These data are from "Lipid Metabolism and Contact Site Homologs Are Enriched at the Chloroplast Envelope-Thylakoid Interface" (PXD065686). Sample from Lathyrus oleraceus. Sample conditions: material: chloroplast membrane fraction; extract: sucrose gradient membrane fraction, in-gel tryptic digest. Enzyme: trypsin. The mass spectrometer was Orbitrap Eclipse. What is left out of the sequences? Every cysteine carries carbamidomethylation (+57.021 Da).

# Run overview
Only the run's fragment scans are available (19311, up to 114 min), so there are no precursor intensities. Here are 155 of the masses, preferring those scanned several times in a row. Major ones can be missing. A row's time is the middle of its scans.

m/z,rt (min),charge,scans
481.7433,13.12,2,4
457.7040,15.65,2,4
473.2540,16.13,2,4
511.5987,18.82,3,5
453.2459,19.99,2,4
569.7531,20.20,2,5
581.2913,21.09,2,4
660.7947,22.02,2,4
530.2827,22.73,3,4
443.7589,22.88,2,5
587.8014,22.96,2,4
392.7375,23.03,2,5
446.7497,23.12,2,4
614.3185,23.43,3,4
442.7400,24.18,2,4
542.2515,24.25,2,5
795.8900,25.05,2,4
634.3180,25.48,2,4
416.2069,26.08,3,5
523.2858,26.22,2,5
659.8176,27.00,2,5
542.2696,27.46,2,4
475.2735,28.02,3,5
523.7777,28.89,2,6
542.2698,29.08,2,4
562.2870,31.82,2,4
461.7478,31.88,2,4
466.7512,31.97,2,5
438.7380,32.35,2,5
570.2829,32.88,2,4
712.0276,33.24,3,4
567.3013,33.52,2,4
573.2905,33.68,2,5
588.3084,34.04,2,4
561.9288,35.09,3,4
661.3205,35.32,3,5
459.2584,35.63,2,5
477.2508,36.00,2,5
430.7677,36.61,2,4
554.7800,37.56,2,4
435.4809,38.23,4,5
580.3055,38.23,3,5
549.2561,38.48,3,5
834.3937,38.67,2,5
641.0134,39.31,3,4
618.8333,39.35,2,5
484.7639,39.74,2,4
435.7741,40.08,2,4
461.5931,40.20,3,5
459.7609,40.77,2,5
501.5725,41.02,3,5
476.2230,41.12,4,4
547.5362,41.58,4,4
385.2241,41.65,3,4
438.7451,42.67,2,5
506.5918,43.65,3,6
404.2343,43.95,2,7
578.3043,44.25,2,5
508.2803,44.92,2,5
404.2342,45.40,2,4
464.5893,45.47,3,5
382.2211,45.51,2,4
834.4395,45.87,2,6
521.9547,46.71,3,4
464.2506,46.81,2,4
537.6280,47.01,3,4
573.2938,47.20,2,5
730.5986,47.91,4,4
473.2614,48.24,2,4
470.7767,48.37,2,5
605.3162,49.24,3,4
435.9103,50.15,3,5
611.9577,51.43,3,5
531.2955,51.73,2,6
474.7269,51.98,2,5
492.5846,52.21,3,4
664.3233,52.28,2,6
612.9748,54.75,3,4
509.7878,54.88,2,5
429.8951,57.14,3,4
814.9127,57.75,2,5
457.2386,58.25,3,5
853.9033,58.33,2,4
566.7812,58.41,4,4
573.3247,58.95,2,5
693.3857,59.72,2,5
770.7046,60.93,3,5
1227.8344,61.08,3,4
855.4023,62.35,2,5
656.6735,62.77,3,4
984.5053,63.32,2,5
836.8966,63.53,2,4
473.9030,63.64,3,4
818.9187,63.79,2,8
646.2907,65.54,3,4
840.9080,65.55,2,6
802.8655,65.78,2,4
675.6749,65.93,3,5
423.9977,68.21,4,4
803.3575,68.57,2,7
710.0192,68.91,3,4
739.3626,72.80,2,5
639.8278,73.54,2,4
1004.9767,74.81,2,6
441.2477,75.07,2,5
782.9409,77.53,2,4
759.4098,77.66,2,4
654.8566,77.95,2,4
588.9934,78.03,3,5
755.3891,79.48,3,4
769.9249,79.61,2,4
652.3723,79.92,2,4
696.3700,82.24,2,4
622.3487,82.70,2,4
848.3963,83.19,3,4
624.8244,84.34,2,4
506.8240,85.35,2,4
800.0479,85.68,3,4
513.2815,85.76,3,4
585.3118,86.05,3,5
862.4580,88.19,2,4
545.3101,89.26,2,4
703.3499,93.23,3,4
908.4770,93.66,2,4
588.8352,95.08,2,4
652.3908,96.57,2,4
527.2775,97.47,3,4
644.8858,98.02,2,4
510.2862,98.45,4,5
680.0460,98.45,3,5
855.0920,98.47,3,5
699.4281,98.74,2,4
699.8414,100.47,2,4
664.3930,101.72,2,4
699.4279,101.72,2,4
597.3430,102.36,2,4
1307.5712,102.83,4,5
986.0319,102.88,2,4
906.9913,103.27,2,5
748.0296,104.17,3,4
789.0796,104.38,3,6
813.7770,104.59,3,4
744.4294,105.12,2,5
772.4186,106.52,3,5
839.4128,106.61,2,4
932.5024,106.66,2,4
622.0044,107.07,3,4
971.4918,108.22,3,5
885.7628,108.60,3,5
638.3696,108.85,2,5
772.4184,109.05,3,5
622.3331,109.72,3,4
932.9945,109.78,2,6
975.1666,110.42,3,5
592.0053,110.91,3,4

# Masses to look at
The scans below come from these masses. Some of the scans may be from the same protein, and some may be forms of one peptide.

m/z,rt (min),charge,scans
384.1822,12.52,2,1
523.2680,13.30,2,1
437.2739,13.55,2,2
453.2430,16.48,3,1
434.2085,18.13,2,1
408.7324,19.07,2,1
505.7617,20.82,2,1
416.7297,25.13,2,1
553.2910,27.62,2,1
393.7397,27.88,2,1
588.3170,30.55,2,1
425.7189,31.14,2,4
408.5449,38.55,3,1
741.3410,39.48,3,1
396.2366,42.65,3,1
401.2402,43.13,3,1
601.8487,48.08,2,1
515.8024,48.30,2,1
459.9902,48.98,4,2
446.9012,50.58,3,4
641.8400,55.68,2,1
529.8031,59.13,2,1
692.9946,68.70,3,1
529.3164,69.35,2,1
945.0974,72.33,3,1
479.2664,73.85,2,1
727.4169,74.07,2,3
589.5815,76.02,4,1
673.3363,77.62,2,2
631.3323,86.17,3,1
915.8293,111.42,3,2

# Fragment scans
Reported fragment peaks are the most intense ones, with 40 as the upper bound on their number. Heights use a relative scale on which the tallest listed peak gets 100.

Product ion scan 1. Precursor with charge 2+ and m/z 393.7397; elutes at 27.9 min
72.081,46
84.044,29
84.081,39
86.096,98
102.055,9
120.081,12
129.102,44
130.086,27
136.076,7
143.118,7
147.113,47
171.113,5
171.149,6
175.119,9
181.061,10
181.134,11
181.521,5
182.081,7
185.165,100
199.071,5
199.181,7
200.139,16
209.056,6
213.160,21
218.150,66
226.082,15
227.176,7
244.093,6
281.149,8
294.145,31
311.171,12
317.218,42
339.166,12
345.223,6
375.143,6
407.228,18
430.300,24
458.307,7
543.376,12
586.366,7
Peak identities: 147.11 y1; 218.15 y2; 317.22 y3; 430.30 y4; 244.09 b2; 129.10 y1-H2O; 130.09 y1-NH3; 200.14 y2-H2O; 226.08 b2-H2O; 339.17 b3-H2O; 102.06 a1; 143.12 internal VA-CO; 171.11 internal VA; 185.17 internal LV-CO; 199.18 internal LL-CO; 213.16 internal LV; 227.18 internal LL; 72.08 Imm-V; 84.04 Imm-E-H2O; 84.08 Imm-K-NH3; 86.10 Imm-L/I
Candidate: ENLLVAK (prob. 0.99)
Protein: AIG1-type G domain-containing protein (KIW84_041240, A0A9D4X7P5)

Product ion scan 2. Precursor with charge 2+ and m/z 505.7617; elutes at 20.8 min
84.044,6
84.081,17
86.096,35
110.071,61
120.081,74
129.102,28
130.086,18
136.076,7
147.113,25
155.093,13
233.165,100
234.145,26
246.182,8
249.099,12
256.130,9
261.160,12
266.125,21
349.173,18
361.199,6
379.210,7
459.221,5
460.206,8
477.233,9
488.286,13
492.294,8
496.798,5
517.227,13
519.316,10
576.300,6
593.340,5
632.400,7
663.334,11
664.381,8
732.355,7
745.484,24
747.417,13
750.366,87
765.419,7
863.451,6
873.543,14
Peak identities: 147.11 y1; 234.15 y2; 349.17 y3; 477.23 y4; 576.30 y5; 663.33 y6; 750.37 y7; 863.45 y8; 261.16 b2; 129.10 y1-H2O; 130.09 y1-NH3; 459.22 y4-H2O; 460.21 y4-NH3; 732.36 y7-H2O; 233.17 a2; 84.04 Imm-Q-NH3; 84.08 Imm-K-NH3; 86.10 Imm-L/I; 120.08 Imm-F
Candidate: FISSVQN[Deamidated]SK (prob. 0.98)
Protein: Protein TRIGALACTOSYLDIACYLGLYCEROL 4, chloroplastic (KIW84_014172, A0A9D5BMH1)

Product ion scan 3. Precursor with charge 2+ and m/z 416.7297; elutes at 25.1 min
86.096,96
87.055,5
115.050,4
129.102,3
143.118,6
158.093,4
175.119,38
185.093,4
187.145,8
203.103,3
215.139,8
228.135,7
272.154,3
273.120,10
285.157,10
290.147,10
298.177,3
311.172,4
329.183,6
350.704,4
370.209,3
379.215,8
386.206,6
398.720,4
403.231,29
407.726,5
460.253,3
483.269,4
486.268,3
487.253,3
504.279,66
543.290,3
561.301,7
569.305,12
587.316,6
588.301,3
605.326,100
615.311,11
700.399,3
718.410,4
Peak identities: 175.12 y1; 290.15 y2; 403.23 y3; 504.28 y4; 605.33 y5; 718.41 y6; 115.05 b2; 228.14 b3; 329.18 b4; 158.09 y1-NH3; 273.12 y2-NH3; 386.21 y3-NH3; 486.27 y4-H2O; 487.25 y4-NH3; 587.32 y5-H2O; 588.30 y5-NH3; 700.40 y6-H2O; 350.70 y6-H2O^2; 379.22 y7-H2O^2; 311.17 b4-H2O; 87.06 a2; 407.73 precursor-H2O^2; 185.09 internal TT-H2O; 187.15 internal LT-CO; 203.10 internal TT; 215.14 internal LT; 86.10 Imm-L/I
Candidate: GGLTTLDR (prob. 0.99)
Protein: Omega-3 fatty acid desaturase (KIW84_076713, A0A9D4VX86)

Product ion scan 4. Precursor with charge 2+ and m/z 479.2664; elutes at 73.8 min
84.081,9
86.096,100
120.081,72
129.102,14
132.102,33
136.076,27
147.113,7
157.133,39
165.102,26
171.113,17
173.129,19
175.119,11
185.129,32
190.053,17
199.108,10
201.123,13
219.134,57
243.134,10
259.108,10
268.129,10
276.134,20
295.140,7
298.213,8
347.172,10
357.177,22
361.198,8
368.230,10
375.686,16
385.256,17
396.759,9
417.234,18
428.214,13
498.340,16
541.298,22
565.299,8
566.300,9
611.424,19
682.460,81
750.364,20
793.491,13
Peak identities: 132.10 y1; 219.13 y2; 417.23 y4; 185.13 b2; 298.21 b3; 541.30 b5; 201.12 y2-H2O; 157.13 a2; 357.18 internal IEN; 428.21 internal AIEN; 86.10 Imm-L/I
Candidate: LAIENPTSL (prob. 0.99)
Protein: threonine--tRNA ligase (KIW84_053043, A0A9D5AG57)
Likely interfering peptide: FQAILPLR (2+, m/z 479.30): 175.12 y1; 276.13 b2; 347.17 b3; 385.26 y3; 498.34 y4; 611.42 y5; 682.46 y6

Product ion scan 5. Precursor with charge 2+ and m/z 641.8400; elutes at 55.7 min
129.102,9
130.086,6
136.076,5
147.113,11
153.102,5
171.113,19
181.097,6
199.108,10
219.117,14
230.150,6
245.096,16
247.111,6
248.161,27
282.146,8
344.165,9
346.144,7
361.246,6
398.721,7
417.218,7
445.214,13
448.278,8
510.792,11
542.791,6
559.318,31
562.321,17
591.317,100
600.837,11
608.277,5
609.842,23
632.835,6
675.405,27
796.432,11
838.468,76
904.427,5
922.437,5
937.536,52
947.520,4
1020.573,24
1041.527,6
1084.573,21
Peak identities: 147.11 y1; 248.16 y2; 361.25 y3; 448.28 y4; 562.32 y5; 675.41 y6; 838.47 y7; 937.54 y8; 1084.57 y9; 542.79 y9^2; 591.32 y10^2; 199.11 b2; 346.14 b3; 445.21 b4; 608.28 b5; 922.44 b8; 129.10 y1-H2O; 130.09 y1-NH3; 230.15 y2-H2O; 1020.57 y9-CH4SO; 510.79 y9-CH4SO^2; 559.32 y10-CH4SO^2; 181.10 b2-H2O; 282.15 b3-CH4SO; 904.43 b8-H2O; 171.11 a2; 417.22 a4; 609.84 precursor-CH4SO^2; 632.84 precursor-H2O^2; 219.12 internal M[Oxidation]V-CO; 245.10 internal PM[Oxidation]; 247.11 internal M[Oxidation]V; 344.17 internal PM[Oxidation]V; 136.08 Imm-Y
Candidate: TPM[Oxidation]VYLNSITK (prob. 0.99)
Protein: Cysteine synthase (KIW84_073094, A0A9D4VMZ2)

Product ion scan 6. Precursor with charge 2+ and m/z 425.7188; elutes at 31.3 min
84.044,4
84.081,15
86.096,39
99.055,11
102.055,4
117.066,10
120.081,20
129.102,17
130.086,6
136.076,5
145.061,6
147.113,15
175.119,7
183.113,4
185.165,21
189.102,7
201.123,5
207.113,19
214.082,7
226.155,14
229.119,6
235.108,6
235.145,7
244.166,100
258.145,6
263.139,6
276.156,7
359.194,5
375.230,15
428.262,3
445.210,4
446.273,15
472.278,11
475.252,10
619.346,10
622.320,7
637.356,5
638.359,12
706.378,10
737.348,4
Peak identities: 147.11 y1; 244.17 y2; 359.19 y3; 472.28 y4; 619.35 y5; 706.38 y6; 145.06 b2; 129.10 y1-H2O; 130.09 y1-NH3; 226.16 y2-H2O; 214.08 b3-H2O; 117.07 a2; 201.12 internal LD-CO; 207.11 internal SF-CO; 229.12 internal LD; 235.11 internal SF; 84.08 Imm-K-NH3; 86.10 Imm-L/I; 120.08 Imm-F
Candidate: GSSFLDPK (prob. 0.90) / LDFPSGSK (prob. 0.05)
More than one sequence is compatible with the scan.
Protein: Oxygen-evolving enhancer protein 1, chloroplastic (PSBO, P14226)

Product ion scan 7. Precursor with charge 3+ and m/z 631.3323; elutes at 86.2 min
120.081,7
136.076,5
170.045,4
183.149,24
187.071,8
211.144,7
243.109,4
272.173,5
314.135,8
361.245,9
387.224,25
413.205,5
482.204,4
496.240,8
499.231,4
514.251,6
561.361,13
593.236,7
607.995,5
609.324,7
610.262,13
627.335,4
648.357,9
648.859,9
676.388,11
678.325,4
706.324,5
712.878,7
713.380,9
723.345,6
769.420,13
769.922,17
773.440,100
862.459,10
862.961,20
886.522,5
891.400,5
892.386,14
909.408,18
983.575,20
Peak identities: 361.25 y3; 561.36 y5; 676.39 y6; 773.44 y7; 387.22 y7^2; 886.52 y8; 983.58 y9; 482.20 b4; 610.26 b5; 723.35 b6; 909.41 b8; 593.24 b5-NH3; 706.32 b6-NH3; 891.40 b8-H2O; 892.39 b8-NH3; 183.15 internal PL-CO; 187.07 internal GE; 211.14 internal PL; 243.11 internal NQ; 314.14 internal PDT; 413.21 internal PDTV; 514.25 internal PDTVT; 627.34 internal PDTVTL; 120.08 Imm-F; 136.08 Imm-Y
Candidate: YGFNQIGEPLPDTVTLK (prob. 0.99)
Protein: Omega-6 fatty acid desaturase (KIW84_040250, A0A9D4X867)

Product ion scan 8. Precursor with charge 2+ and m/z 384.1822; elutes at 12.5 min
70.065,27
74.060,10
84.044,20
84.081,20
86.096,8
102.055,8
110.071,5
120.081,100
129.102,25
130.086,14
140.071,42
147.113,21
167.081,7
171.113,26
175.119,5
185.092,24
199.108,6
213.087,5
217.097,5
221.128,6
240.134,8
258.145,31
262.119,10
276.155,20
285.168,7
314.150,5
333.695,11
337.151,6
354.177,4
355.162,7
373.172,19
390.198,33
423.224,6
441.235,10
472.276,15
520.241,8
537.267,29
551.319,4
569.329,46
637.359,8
Peak identities: none
Candidate: no peptide assigned

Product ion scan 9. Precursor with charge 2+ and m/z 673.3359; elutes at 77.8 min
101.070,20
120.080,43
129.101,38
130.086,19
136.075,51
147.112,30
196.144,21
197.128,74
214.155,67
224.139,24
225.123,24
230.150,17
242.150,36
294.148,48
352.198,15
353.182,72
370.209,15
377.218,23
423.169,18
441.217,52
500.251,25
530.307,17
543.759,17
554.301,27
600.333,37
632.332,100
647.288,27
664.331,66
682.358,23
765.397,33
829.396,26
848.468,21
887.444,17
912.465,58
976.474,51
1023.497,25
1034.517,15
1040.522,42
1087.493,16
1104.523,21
Peak identities: 147.11 y1; 294.15 y2; 441.22 y3; 554.30 y4; 682.36 y5; 829.40 y6; 1104.52 y8; 242.15 b2; 370.21 b3; 129.10 y1-H2O; 130.09 y1-NH3; 230.15 y2-CH4SO; 377.22 y3-CH4SO; 765.40 y6-CH4SO; 912.47 y7-CH4SO; 1040.52 y8-CH4SO; 1087.49 y8-NH3; 224.14 b2-H2O; 225.12 b2-NH3; 352.20 b3-H2O; 353.18 b3-NH3; 500.25 b4-NH3; 647.29 b5-NH3; 887.44 b7-H2O; 1034.52 b8-H2O; 101.07 a1; 214.16 a2; 664.33 precursor-H2O^2; 423.17 internal QFM[Oxidation]; 120.08 Imm-F
Candidate: QLQFM[Oxidation]QLFM[Oxidation]K (prob. 0.99)
Protein: Protein TRIGALACTOSYLDIACYLGLYCEROL 4, chloroplastic (KIW84_014172, A0A9D5BMH1)

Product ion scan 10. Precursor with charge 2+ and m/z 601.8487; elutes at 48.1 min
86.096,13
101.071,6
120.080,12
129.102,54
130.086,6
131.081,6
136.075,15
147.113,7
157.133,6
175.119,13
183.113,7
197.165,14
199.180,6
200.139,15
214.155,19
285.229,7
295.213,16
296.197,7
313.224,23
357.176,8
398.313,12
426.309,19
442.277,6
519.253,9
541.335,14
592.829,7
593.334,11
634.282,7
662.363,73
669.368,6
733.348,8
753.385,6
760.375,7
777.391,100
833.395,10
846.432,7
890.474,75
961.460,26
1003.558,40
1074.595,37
Peak identities: 175.12 y1; 442.28 y4; 662.36 y6; 777.39 y7; 890.47 y8; 1003.56 y9; 1074.60 y10; 200.14 b2; 313.22 b3; 426.31 b4; 541.34 b5; 183.11 b2-NH3; 295.21 b3-H2O; 296.20 b3-NH3; 285.23 a3; 398.31 a4; 593.33 precursor-NH3^2; 86.10 Imm-L/I; 136.08 Imm-Y
Candidate: KAIIN[Deamidated]GYGPLR (prob. 0.99)
Protein: Omega-6 fatty acid desaturase (KIW84_040250, A0A9D4X867)

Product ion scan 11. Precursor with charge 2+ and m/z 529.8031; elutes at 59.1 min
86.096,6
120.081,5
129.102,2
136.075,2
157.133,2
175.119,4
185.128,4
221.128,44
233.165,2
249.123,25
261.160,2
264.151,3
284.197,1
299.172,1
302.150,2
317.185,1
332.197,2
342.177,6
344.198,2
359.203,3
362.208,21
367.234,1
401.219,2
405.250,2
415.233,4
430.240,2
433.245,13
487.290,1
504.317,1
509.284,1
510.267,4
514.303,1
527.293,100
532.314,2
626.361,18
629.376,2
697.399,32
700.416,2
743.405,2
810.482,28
Peak identities: 175.12 y1; 359.20 y3; 430.24 y4; 527.29 y5; 264.15 y5^2; 626.36 y6; 697.40 y7; 810.48 y8; 249.12 b2; 362.21 b3; 433.25 b4; 532.31 b5; 342.18 y3-NH3; 509.28 y5-H2O; 510.27 y5-NH3; 344.20 b3-H2O; 415.23 b4-H2O; 514.30 b5-H2O; 221.13 a2; 405.25 a4; 504.32 a5; 157.13 internal LA-CO; 185.13 internal LA; 233.17 internal FL-CO; 261.16 internal FL; 284.20 internal LAV; 332.20 internal FLA; 86.10 Imm-L/I; 120.08 Imm-F
Candidate: TFLAVPAPSR (prob. 0.99)
Protein: Small ribosomal subunit protein uS17c (RPS17, P17092)

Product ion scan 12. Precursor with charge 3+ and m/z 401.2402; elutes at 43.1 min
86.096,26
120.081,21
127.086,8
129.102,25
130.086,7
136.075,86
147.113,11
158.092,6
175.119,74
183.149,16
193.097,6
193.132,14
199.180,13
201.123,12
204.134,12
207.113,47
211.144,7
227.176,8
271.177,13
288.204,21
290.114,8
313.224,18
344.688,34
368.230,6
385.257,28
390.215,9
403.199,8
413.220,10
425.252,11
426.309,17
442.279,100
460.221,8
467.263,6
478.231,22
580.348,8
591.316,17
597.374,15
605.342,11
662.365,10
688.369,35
Compared with scan 10, the neutral mass is about 0.98 Da lighter. Shared peaks include that scan's b3, b4, y1, y4 and y6.
Peak identities: 175.12 y1; 288.20 y2; 385.26 y3; 193.13 y3^2; 442.28 y4; 605.34 y5; 662.37 y6; 313.22 b3; 426.31 b4; 597.37 b6; 158.09 y1-NH3; 271.18 y2-NH3; 368.23 y3-NH3; 425.25 y4-NH3; 580.35 b6-NH3; 183.15 internal PL-CO; 199.18 internal II-CO; 211.14 internal PL; 227.18 internal II; 86.10 Imm-L/I; 136.08 Imm-Y
Candidate: KAIINGYGPLR (prob. 0.99)
Protein: Omega-6 fatty acid desaturase (KIW84_040250, A0A9D4X867)

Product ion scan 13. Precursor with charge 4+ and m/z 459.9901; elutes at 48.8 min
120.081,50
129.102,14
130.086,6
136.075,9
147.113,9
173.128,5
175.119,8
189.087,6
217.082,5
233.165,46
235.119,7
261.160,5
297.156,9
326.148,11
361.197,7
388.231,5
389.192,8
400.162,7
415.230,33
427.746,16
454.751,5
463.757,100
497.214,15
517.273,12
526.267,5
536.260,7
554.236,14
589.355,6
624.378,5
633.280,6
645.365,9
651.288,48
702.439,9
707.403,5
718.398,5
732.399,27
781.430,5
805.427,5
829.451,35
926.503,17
Peak identities: 175.12 y1; 388.23 y3; 517.27 y4; 645.37 y5; 732.40 y6; 829.45 y7; 926.50 y8; 463.76 y8^2; 526.27 y14^3; 261.16 b2; 415.23 b4; 454.75 y8-H2O^2; 233.17 a2; 235.12 internal PH; 389.19 internal PGPH; 400.16 internal HFD; 497.21 internal PHFD; 536.26 internal PGPHF; 651.29 internal PGPHFD; 120.08 Imm-F
Candidate: FIPGPHFDPPSKENVR (prob. 0.99)
Protein: EF-hand domain-containing protein (KIW84_046221, A0A9D4XQE1)

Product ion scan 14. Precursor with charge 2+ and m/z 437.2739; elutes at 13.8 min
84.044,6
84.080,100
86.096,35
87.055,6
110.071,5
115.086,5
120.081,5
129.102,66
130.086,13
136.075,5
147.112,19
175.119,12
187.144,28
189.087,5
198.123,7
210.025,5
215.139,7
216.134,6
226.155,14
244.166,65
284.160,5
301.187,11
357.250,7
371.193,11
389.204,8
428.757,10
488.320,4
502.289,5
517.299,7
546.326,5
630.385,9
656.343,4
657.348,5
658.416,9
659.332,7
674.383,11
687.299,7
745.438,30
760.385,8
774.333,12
Peak identities: 147.11 y1; 244.17 y2; 357.25 y3; 658.42 y6; 745.44 y7; 216.13 b2; 517.30 b5; 630.39 b6; 129.10 y1-H2O; 130.09 y1-NH3; 226.16 y2-H2O; 198.12 b2-H2O; 428.76 precursor-NH3^2; 389.20 internal STTV; 84.08 Imm-K-NH3; 86.10 Imm-L/I
Candidate: KSTTVLPK (prob. 0.99)
Protein: Peptidoglycan binding-like domain-containing protein (KIW84_063795, A0A9D4WB05)

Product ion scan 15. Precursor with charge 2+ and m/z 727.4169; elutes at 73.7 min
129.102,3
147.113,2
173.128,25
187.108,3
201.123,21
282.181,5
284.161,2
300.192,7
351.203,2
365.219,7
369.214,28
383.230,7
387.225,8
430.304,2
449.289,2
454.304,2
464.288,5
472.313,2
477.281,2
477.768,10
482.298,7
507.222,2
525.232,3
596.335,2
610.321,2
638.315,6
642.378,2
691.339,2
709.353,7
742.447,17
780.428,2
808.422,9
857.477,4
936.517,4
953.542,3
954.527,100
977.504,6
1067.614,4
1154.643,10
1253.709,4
Peak identities: none
Candidate: none found

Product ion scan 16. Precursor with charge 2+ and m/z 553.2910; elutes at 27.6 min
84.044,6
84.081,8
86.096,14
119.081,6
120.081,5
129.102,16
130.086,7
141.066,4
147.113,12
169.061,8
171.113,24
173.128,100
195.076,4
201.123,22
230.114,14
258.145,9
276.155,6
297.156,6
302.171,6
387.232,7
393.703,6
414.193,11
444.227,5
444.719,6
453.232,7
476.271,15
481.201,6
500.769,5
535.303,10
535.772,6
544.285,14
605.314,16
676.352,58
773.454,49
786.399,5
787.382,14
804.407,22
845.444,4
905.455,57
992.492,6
Peak identities: 147.11 y1; 276.16 y2; 476.27 y4; 605.31 y5; 676.35 y6; 804.41 y7; 905.46 y8; 453.23 y8^2; 201.12 b2; 302.17 b3; 129.10 y1-H2O; 130.09 y1-NH3; 258.15 y2-H2O; 786.40 y7-H2O; 787.38 y7-NH3; 393.70 y7-H2O^2; 444.23 y8-H2O^2; 444.72 y8-NH3^2; 500.77 y9-H2O^2; 173.13 a2; 544.29 precursor-H2O^2; 230.11 internal TQ; 84.04 Imm-E-H2O; 84.08 Imm-K-NH3; 86.10 Imm-L/I
Candidate: SLTQAESLEK (prob. 0.99)
Protein: adenylate kinase (KIW84_010529, A0A9D5BE43)

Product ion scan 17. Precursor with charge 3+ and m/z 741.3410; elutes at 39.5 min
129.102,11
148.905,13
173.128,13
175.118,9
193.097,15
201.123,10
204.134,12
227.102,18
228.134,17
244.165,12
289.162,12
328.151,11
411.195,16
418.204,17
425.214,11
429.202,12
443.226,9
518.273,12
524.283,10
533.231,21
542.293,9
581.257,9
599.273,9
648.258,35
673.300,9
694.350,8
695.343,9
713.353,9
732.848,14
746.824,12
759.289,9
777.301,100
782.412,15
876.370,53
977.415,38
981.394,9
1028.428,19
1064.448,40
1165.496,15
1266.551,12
Peak identities: 175.12 y1; 289.16 y2; 418.20 y3; 533.23 y4; 648.26 y5; 777.30 y6; 876.37 y7; 977.42 y8; 1064.45 y9; 1165.50 y10; 1266.55 y11; 746.82 y13^2; 228.13 b2; 443.23 b4; 542.29 b5; 759.29 y6-H2O; 425.21 b4-H2O; 524.28 b5-H2O; 713.35 b7-NH3; 173.13 internal TV-CO; 201.12 internal TV; 227.10 internal PE; 328.15 internal TPE; 429.20 internal TPET
Candidate: INNTVSTPETTSTVEDDENR (prob. 0.99)
Protein: Inactive heme oxygenase 2 (KIW84_060302, A0A9D4W1Y8)

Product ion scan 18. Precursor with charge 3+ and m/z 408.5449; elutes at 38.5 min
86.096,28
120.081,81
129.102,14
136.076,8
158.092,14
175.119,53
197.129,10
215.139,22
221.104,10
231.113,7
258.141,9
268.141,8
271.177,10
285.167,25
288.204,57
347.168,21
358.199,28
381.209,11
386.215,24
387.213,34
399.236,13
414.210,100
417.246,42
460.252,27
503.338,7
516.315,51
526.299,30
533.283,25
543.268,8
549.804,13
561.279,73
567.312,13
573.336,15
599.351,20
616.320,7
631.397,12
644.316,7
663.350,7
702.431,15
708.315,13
Peak identities: 175.12 y1; 288.20 y2; 417.25 y3; 516.32 y4; 663.35 y5; 285.17 b2; 414.21 b3; 561.28 b4; 708.32 b5; 158.09 y1-NH3; 271.18 y2-NH3; 399.24 y3-H2O; 599.35 y5-CH4SO; 268.14 b2-NH3; 543.27 b4-H2O; 644.32 b5-CH4SO; 386.22 a3; 533.28 a4; 387.21 precursor-CH4SO^3; 86.10 Imm-L/I; 120.08 Imm-F
Candidate: RQEFM[Oxidation]VELR (prob. 0.99)
Protein: Protein TRIGALACTOSYLDIACYLGLYCEROL 4, chloroplastic (KIW84_014172, A0A9D5BMH1)

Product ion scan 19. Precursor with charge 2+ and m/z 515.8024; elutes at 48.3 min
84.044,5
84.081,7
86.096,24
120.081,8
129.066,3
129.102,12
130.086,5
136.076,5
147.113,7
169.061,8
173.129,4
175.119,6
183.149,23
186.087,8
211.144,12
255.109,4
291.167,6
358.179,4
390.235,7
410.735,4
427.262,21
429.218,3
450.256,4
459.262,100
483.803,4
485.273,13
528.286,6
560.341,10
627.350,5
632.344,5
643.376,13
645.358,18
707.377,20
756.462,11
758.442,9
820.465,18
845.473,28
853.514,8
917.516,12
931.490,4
Peak identities: 147.11 y1; 291.17 y3; 390.24 y4; 560.34 y6; 707.38 y7; 820.47 y8; 410.74 y8^2; 917.52 y9; 459.26 y9^2; 211.14 b2; 129.10 y1-H2O; 130.09 y1-NH3; 643.38 y7-CH4SO; 756.46 y8-CH4SO; 853.51 y9-CH4SO; 427.26 y9-CH4SO^2; 450.26 y9-H2O^2; 183.15 a2; 483.80 precursor-CH4SO^2; 358.18 internal PLM[Oxidation]; 429.22 internal PLM[Oxidation]A; 528.29 internal PLM[Oxidation]AV; 627.35 internal PLM[Oxidation]AVV; 84.08 Imm-K-NH3; 86.10 Imm-L/I
Candidate: IPLM[Oxidation]AVVGSK (prob. 0.99)
Protein: threonine--tRNA ligase (KIW84_053043, A0A9D5AG57)

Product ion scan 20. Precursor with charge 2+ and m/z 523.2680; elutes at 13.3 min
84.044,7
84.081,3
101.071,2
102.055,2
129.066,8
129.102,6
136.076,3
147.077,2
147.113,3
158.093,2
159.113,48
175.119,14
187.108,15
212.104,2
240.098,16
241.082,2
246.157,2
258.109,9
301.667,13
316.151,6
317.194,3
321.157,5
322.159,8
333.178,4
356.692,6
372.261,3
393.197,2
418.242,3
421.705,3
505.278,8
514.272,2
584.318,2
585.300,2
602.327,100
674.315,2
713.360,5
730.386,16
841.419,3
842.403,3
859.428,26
Peak identities: 175.12 y1; 246.16 y2; 317.19 y3; 418.24 y4; 505.28 y5; 602.33 y6; 301.67 y6^2; 730.39 y7; 859.43 y8; 187.11 b2; 316.15 b3; 158.09 y1-NH3; 584.32 y6-H2O; 585.30 y6-NH3; 713.36 y7-NH3; 356.69 y7-H2O^2; 841.42 y8-H2O; 842.40 y8-NH3; 421.71 y8-NH3^2; 159.11 a2; 240.10 internal EQ-H2O; 258.11 internal EQ; 84.04 Imm-E-H2O; 101.07 Imm-Q; 102.06 Imm-E
Candidate: SVEQPSTAAR (prob. 0.99)
Protein: GrpE protein homolog (KIW84_053944, A0A9D4WU13)

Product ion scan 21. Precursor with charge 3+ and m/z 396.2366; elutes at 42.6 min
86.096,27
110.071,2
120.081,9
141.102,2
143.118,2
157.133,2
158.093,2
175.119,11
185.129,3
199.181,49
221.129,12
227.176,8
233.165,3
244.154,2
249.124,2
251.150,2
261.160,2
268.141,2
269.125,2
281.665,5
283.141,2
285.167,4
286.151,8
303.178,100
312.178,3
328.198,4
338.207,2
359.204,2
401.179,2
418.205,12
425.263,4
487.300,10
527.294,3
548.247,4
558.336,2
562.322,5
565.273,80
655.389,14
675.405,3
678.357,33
Compared with scan 11, this peptide measures about 128.10 Da heavier. Recurring here: scan 11's b2. Shifted by that mass, divided by the ion's charge: that scan's y3 to 487.30 (y4 here), y4 to 558.34 (y5 here), y5 to 655.39 (y6 here), y5^2 to 328.20 (y6^2 here).
Peak identities: 487.30 y4; 244.15 y4^2; 558.34 y5; 655.39 y6; 328.20 y6^2; 249.12 b2; 221.13 a2; 86.10 Imm-L/I; 120.08 Imm-F
Candidate: TFLAVPAPSRK (prob. 0.90)
Protein: Small ribosomal subunit protein uS17c (RPS17, P17092)

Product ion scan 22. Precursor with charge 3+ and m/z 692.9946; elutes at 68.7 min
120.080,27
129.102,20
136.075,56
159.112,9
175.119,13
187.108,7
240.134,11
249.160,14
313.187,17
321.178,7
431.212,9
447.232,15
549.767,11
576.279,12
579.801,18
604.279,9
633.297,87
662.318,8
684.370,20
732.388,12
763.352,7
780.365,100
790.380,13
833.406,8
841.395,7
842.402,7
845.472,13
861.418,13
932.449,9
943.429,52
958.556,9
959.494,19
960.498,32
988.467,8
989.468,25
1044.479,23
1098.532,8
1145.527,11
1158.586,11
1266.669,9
Peak identities: 175.12 y1; 447.23 y4; 576.28 y5; 633.30 y6; 780.37 y7; 943.43 y8; 1044.48 y9; 1145.53 y10; 187.11 b2; 662.32 b7; 790.38 b9; 861.42 b10; 932.45 b11; 240.13 b3-H2O; 159.11 a2; 313.19 internal IGAA; 120.08 Imm-F; 136.08 Imm-Y
Candidate: VSASGM[Oxidation]IGAAATTYFGENSAR (prob. 0.99)
Protein: Protein TRIGALACTOSYLDIACYLGLYCEROL 4, chloroplastic (KIW84_014172, A0A9D5BMH1)

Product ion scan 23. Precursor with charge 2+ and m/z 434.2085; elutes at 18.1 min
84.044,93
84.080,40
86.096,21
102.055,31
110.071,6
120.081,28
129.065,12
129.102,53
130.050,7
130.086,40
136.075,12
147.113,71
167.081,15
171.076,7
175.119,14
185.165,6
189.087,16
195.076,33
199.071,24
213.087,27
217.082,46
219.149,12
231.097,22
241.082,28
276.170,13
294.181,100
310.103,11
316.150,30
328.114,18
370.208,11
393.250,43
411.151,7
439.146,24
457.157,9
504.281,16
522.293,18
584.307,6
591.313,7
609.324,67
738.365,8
Peak identities: 147.11 y1; 294.18 y2; 393.25 y3; 522.29 y4; 609.32 y5; 738.37 y6; 129.10 y1-H2O; 130.09 y1-NH3; 276.17 y2-H2O; 504.28 y4-H2O; 591.31 y5-H2O; 241.08 b2-H2O; 328.11 b3-H2O; 457.16 b4-H2O; 102.06 a1; 231.10 a2; 189.09 internal ES-CO; 199.07 internal ES-H2O; 217.08 internal ES; 316.15 internal SEV; 84.04 Imm-E-H2O; 84.08 Imm-K-NH3; 120.08 Imm-F
Candidate: EESEVFK (prob. 0.99)
Protein: GrpE protein homolog (KIW84_053944, A0A9D4WU13)

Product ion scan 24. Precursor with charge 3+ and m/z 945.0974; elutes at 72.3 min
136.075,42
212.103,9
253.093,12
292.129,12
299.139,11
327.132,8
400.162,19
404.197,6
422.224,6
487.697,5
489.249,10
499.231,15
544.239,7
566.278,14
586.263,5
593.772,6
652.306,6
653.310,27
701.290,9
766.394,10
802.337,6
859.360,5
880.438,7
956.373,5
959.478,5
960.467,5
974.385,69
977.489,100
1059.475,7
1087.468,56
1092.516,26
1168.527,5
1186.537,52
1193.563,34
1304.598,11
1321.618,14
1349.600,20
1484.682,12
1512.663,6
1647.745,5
Peak identities: 422.22 y4; 566.28 y6; 653.31 y7; 766.39 y8; 880.44 y9; 977.49 y10; 489.25 y10^2; 1092.52 y11; 1193.56 y12; 1321.62 y13; 1484.68 y14; 1647.75 y15; 253.09 b2; 400.16 b3; 499.23 b4; 586.26 b5; 701.29 b6; 802.34 b7; 859.36 b8; 974.39 b9; 487.70 b9^2; 1087.47 b10; 544.24 b10^2; 1186.54 b11; 593.77 b11^2; 1349.60 b12; 1512.66 b13; 959.48 y10-H2O; 960.47 y10-NH3; 1304.60 y13-NH3; 652.31 y13-H2O^2; 956.37 b9-H2O; 1168.53 b11-H2O; 1059.48 a10; 212.10 internal PN; 292.13 internal YQ; 299.14 internal YY-CO; 327.13 internal YY; 136.08 Imm-Y
Candidate: DHFVSDTGDIVYYQTDPNLSGSSTSK (prob. 0.98)
Protein: Omega-3 fatty acid desaturase (KIW84_076713, A0A9D4VX86)

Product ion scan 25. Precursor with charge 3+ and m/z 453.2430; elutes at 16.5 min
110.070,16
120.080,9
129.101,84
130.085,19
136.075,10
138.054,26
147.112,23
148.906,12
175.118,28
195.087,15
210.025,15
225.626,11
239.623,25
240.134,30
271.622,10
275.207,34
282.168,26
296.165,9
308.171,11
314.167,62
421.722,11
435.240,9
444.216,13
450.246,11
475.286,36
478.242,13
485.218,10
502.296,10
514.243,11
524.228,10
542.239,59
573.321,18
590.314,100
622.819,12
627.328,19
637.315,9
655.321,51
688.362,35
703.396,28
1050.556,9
Peak identities: 147.11 y1; 275.21 y2; 475.29 y4; 590.31 y5; 703.40 y6; 1050.56 y9; 622.82 y11^2; 308.17 b3; 542.24 b5; 271.62 b5^2; 655.32 b6; 129.10 y1-H2O; 130.09 y1-NH3; 478.24 b5-CH4SO; 524.23 b5-H2O; 637.32 b6-H2O; 514.24 a5; 627.33 a6; 195.09 internal GH; 485.22 internal HSM[Oxidation]I; 110.07 Imm-H
Candidate: IGHSM[Oxidation]ILDAEKK (prob. 0.99)
Protein: Cysteine synthase (KIW84_073094, A0A9D4VMZ2)

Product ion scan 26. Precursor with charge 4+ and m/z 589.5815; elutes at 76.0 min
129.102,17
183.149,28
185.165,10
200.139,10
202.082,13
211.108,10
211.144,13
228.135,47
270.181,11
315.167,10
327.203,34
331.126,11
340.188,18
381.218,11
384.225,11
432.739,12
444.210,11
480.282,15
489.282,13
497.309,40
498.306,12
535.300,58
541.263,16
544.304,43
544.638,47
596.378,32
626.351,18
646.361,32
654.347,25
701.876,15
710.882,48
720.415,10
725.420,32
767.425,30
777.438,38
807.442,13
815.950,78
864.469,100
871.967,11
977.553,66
Peak identities: 535.30 y5; 720.42 y7; 777.44 y8; 864.47 y9; 432.74 y9^2; 977.55 y10; 489.28 y10^2; 646.36 y13^2; 710.88 y14^2; 767.43 y15^2; 815.95 y16^2; 544.30 y16^3; 228.14 b2; 327.20 b3; 497.31 b5; 596.38 b6; 725.42 b7; 129.10 y1-H2O; 701.88 y14-H2O^2; 807.44 y16-NH3^2; 871.97 y17-NH3^2; 211.11 b2-NH3; 480.28 b5-NH3; 200.14 a2; 183.15 internal PL-CO; 202.08 internal SN; 211.14 internal PL; 270.18 internal VIG; 315.17 internal SNI; 331.13 internal ESN; 340.19 internal EPL; 444.21 internal LESN; 541.26 internal PLESN; 654.35 internal PLESNI; 544.64 y16^3+i
Candidate: VQVIGVEPLESNILSGGKPGPHK (prob. 0.99)
Protein: Cysteine synthase (KIW84_073094, A0A9D4VMZ2)

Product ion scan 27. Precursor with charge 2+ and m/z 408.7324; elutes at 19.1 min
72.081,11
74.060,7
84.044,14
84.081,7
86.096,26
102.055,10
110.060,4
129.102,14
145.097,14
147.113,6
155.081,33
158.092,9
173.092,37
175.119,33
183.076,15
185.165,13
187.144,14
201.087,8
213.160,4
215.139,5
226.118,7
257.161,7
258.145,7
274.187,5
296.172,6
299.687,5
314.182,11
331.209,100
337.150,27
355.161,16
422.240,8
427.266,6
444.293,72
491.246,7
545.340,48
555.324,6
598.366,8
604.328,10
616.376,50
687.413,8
Peak identities: 175.12 y1; 274.19 y2; 331.21 y3; 444.29 y4; 545.34 y5; 616.38 y6; 687.41 y7; 201.09 b2; 158.09 y1-NH3; 257.16 y2-NH3; 314.18 y3-NH3; 427.27 y4-NH3; 598.37 y6-H2O; 299.69 y6-H2O^2; 183.08 b2-H2O; 355.16 b4-H2O; 102.06 a1; 173.09 a2; 187.14 internal TL-CO; 215.14 internal TL; 72.08 Imm-V; 74.06 Imm-T; 84.04 Imm-E-H2O; 86.10 Imm-L/I
Candidate: EAATLGVR (prob. 0.99)
Protein: glucose-6-phosphate 1-epimerase (KIW84_024598, A0A9D4YKK9)

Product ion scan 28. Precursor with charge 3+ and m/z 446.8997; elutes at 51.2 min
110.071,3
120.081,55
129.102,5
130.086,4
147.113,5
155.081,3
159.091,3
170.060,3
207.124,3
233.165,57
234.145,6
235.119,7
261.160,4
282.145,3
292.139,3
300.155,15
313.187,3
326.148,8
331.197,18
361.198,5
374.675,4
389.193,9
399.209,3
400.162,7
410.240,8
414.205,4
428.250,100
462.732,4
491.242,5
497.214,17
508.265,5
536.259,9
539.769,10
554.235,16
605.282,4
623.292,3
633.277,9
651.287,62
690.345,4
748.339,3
Against scan 13, this peptide measures about 498.25 Da lighter. Shared peaks include scan 13's b2. Shifted by that mass: that scan's y5 to 147.11 (y1 here), y6 to 234.15 (y2 here), y7 to 331.20 (y3 here), y8 to 428.25 (y4 here).
Peak identities: 147.11 y1; 234.15 y2; 331.20 y3; 428.25 y4; 690.35 y6; 414.21 y7^2; 462.73 y8^2; 491.24 y9^2; 539.77 y10^2; 261.16 b2; 129.10 y1-H2O; 130.09 y1-NH3; 313.19 y3-H2O; 410.24 y4-H2O; 233.17 a2; 155.08 internal PG; 207.12 internal PH-CO; 235.12 internal PH; 282.15 internal PPS; 292.14 internal GPH; 389.19 internal PGPH; 400.16 internal HFD; 497.21 internal PHFD; 536.26 internal PGPHF; 651.29 internal PGPHFD; 110.07 Imm-H; 120.08 Imm-F
Candidate: FIPGPHFDPPSK (prob. 0.99)
Protein: EF-hand domain-containing protein (KIW84_046221, A0A9D4XQE1)

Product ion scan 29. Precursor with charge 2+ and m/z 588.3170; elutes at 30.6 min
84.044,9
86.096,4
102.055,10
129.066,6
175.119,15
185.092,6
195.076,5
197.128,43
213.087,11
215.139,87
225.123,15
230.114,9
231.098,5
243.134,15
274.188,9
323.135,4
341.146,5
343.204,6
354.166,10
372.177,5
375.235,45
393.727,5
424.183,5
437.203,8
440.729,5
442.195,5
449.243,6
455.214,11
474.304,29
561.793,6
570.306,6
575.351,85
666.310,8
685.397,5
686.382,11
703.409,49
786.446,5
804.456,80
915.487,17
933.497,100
Peak identities: 175.12 y1; 274.19 y2; 375.24 y3; 474.30 y4; 575.35 y5; 703.41 y6; 804.46 y7; 933.50 y8; 243.13 b2; 372.18 b3; 685.40 y6-H2O; 686.38 y6-NH3; 343.20 y6-H2O^2; 786.45 y7-H2O; 393.73 y7-H2O^2; 915.49 y8-H2O; 225.12 b2-H2O; 354.17 b3-H2O; 455.21 b4-H2O; 102.06 a1; 215.14 a2; 213.09 internal ET-H2O; 230.11 internal TQ; 231.10 internal ET; 84.04 Imm-E-H2O; 86.10 Imm-L/I
Candidate: EIETQTVTVR (prob. 0.99)
Protein: threonine--tRNA ligase (KIW84_053043, A0A9D5AG57)

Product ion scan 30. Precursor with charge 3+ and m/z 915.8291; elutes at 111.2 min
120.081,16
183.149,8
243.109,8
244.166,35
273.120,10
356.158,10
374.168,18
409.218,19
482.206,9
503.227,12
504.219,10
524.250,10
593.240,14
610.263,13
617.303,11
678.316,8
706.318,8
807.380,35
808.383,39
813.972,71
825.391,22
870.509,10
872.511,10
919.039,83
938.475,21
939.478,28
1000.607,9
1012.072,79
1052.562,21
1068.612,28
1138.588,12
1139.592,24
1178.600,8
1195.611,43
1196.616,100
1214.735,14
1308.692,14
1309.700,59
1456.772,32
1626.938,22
Relative to scan 7, this peptide measures about 853.49 Da heavier. Shared peaks include that scan's b4 and b5. Moved by the same mass, divided by the ion's charge: that scan's y3 to 1214.74 (y11 here), y7 to 1626.94 (y15 here), y7^2 to 813.97 (y15^2 here).
Peak identities: 244.17 y2; 872.51 y8; 1000.61 y9; 1214.74 y11; 1626.94 y15; 813.97 y15^2; 870.51 y16^2; 919.04 y17^2; 1012.07 y19^2; 1068.61 y20^2; 482.21 b4; 610.26 b5; 593.24 b5-NH3; 706.32 b6-NH3; 243.11 internal NQ; 120.08 Imm-F
Candidate: YGFNQIGEPLPDTVTLKDVITSLPK (prob. 0.90)
Protein: Omega-6 fatty acid desaturase (KIW84_040250, A0A9D4X867)

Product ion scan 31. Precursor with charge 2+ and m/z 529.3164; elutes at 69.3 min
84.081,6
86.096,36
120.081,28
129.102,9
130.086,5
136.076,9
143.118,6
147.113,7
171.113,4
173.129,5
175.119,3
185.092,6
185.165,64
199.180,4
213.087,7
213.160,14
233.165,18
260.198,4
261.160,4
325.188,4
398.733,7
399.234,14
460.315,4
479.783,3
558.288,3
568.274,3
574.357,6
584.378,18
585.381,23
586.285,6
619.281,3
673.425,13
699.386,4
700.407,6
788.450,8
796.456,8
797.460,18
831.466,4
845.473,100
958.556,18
Peak identities: 147.11 y1; 260.20 y2; 460.32 y4; 574.36 y5; 673.43 y6; 788.45 y7; 845.47 y8; 958.56 y9; 479.78 y9^2; 213.16 b2; 129.10 y1-H2O; 130.09 y1-NH3; 185.17 a2; 143.12 internal LG-CO; 171.11 internal LG; 84.08 Imm-K-NH3; 86.10 Imm-L/I
Candidate: VLGDVNSLLK (prob. 0.99)
Protein: AIG1-type G domain-containing protein (KIW84_041240, A0A9D4X7P5)

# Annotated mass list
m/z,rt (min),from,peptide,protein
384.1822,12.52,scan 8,not assigned,-
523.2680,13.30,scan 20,SVEQPSTAAR,GrpE protein homolog (A0A9D4WU13)
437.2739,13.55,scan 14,KSTTVLPK,Peptidoglycan binding-like domain-containing protein (A0A9D4WB05)
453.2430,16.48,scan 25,IGHSM[Oxidation]ILDAEKK,Cysteine synthase (A0A9D4VMZ2)
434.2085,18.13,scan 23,EESEVFK,GrpE protein homolog (A0A9D4WU13)
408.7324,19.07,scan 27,EAATLGVR,glucose-6-phosphate 1-epimerase (A0A9D4YKK9)
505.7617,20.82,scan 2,FISSVQN[Deamidated]SK,"Protein TRIGALACTOSYLDIACYLGLYCEROL 4, chloroplastic (A0A9D5BMH1)"
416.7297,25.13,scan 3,GGLTTLDR,Omega-3 fatty acid desaturase (A0A9D4VX86)
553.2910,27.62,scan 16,SLTQAESLEK,adenylate kinase (A0A9D5BE43)
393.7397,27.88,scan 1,ENLLVAK,AIG1-type G domain-containing protein (A0A9D4X7P5)
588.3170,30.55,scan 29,EIETQTVTVR,threonine--tRNA ligase (A0A9D5AG57)
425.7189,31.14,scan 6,GSSFLDPK,PSBO
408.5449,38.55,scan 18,RQEFM[Oxidation]VELR,"Protein TRIGALACTOSYLDIACYLGLYCEROL 4, chloroplastic (A0A9D5BMH1)"
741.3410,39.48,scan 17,INNTVSTPETTSTVEDDENR,Inactive heme oxygenase 2 (A0A9D4W1Y8)
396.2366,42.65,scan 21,TFLAVPAPSRK,RPS17
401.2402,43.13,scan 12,KAIINGYGPLR,Omega-6 fatty acid desaturase (A0A9D4X867)
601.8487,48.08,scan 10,KAIIN[Deamidated]GYGPLR,Omega-6 fatty acid desaturase (A0A9D4X867)
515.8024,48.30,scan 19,IPLM[Oxidation]AVVGSK,threonine--tRNA ligase (A0A9D5AG57)
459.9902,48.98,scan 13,FIPGPHFDPPSKENVR,EF-hand domain-containing protein (A0A9D4XQE1)
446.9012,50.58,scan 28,FIPGPHFDPPSK,EF-hand domain-containing protein (A0A9D4XQE1)
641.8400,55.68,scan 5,TPM[Oxidation]VYLNSITK,Cysteine synthase (A0A9D4VMZ2)
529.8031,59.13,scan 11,TFLAVPAPSR,RPS17
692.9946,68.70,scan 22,VSASGM[Oxidation]IGAAATTYFGENSAR,"Protein TRIGALACTOSYLDIACYLGLYCEROL 4, chloroplastic (A0A9D5BMH1)"
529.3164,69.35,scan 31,VLGDVNSLLK,AIG1-type G domain-containing protein (A0A9D4X7P5)
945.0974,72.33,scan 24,DHFVSDTGDIVYYQTDPNLSGSSTSK,Omega-3 fatty acid desaturase (A0A9D4VX86)
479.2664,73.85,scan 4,LAIENPTSL,threonine--tRNA ligase (A0A9D5AG57)
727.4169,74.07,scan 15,not assigned,-
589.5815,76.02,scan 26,VQVIGVEPLESNILSGGKPGPHK,Cysteine synthase (A0A9D4VMZ2)
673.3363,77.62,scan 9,QLQFM[Oxidation]QLFM[Oxidation]K,"Protein TRIGALACTOSYLDIACYLGLYCEROL 4, chloroplastic (A0A9D5BMH1)"
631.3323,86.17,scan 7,YGFNQIGEPLPDTVTLK,Omega-6 fatty acid desaturase (A0A9D4X867)
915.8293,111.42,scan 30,YGFNQIGEPLPDTVTLKDVITSLPK,Omega-6 fatty acid desaturase (A0A9D4X867)

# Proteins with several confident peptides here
- Scans 1 and 31: 2 peptides of AIG1-type G domain-containing protein (KIW84_041240, A0A9D4X7P5). These scans cover residues 122-128 and 384-393 of its 789 residues.
- Scans 2, 9, 18 and 22: 4 peptides of Protein TRIGALACTOSYLDIACYLGLYCEROL 4, chloroplastic (KIW84_014172, A0A9D5BMH1). These scans cover residues 51-60, 100-108, 388-408 and 560-568 of its 572 residues.
- Scans 3 and 24: 2 peptides of Omega-3 fatty acid desaturase (KIW84_076713, A0A9D4VX86). These scans cover residues 338-345 and 413-438 of its 438 residues.
- Scans 4, 19 and 29: 3 peptides of threonine--tRNA ligase (KIW84_053043, A0A9D5AG57). These scans cover residues 606-625 and 646-654 of its 654 residues.
- Scans 5, 25 and 26: 3 peptides of Cysteine synthase (KIW84_073094, A0A9D4VMZ2). These scans cover residues 79-89, 112-123 and 263-285 of its 385 residues.
- Scans 7, 10, 12 and 30: 3 peptides of Omega-6 fatty acid desaturase (KIW84_040250, A0A9D4X867). These scans cover residues 190-214 and 337-347 of its 545 residues.
- Scans 11 and 21: 2 peptides of Small ribosomal subunit protein uS17c (RPS17, P17092). These scans cover residues 105-115 of its 134 residues.
- Scans 13 and 28: 2 peptides of EF-hand domain-containing protein (KIW84_046221, A0A9D4XQE1). These scans cover residues 57-72 of its 166 residues.
- Scans 20 and 23: 2 peptides of GrpE protein homolog (KIW84_053944, A0A9D4WU13). These scans cover residues 233-239 and 281-290 of its 294 residues.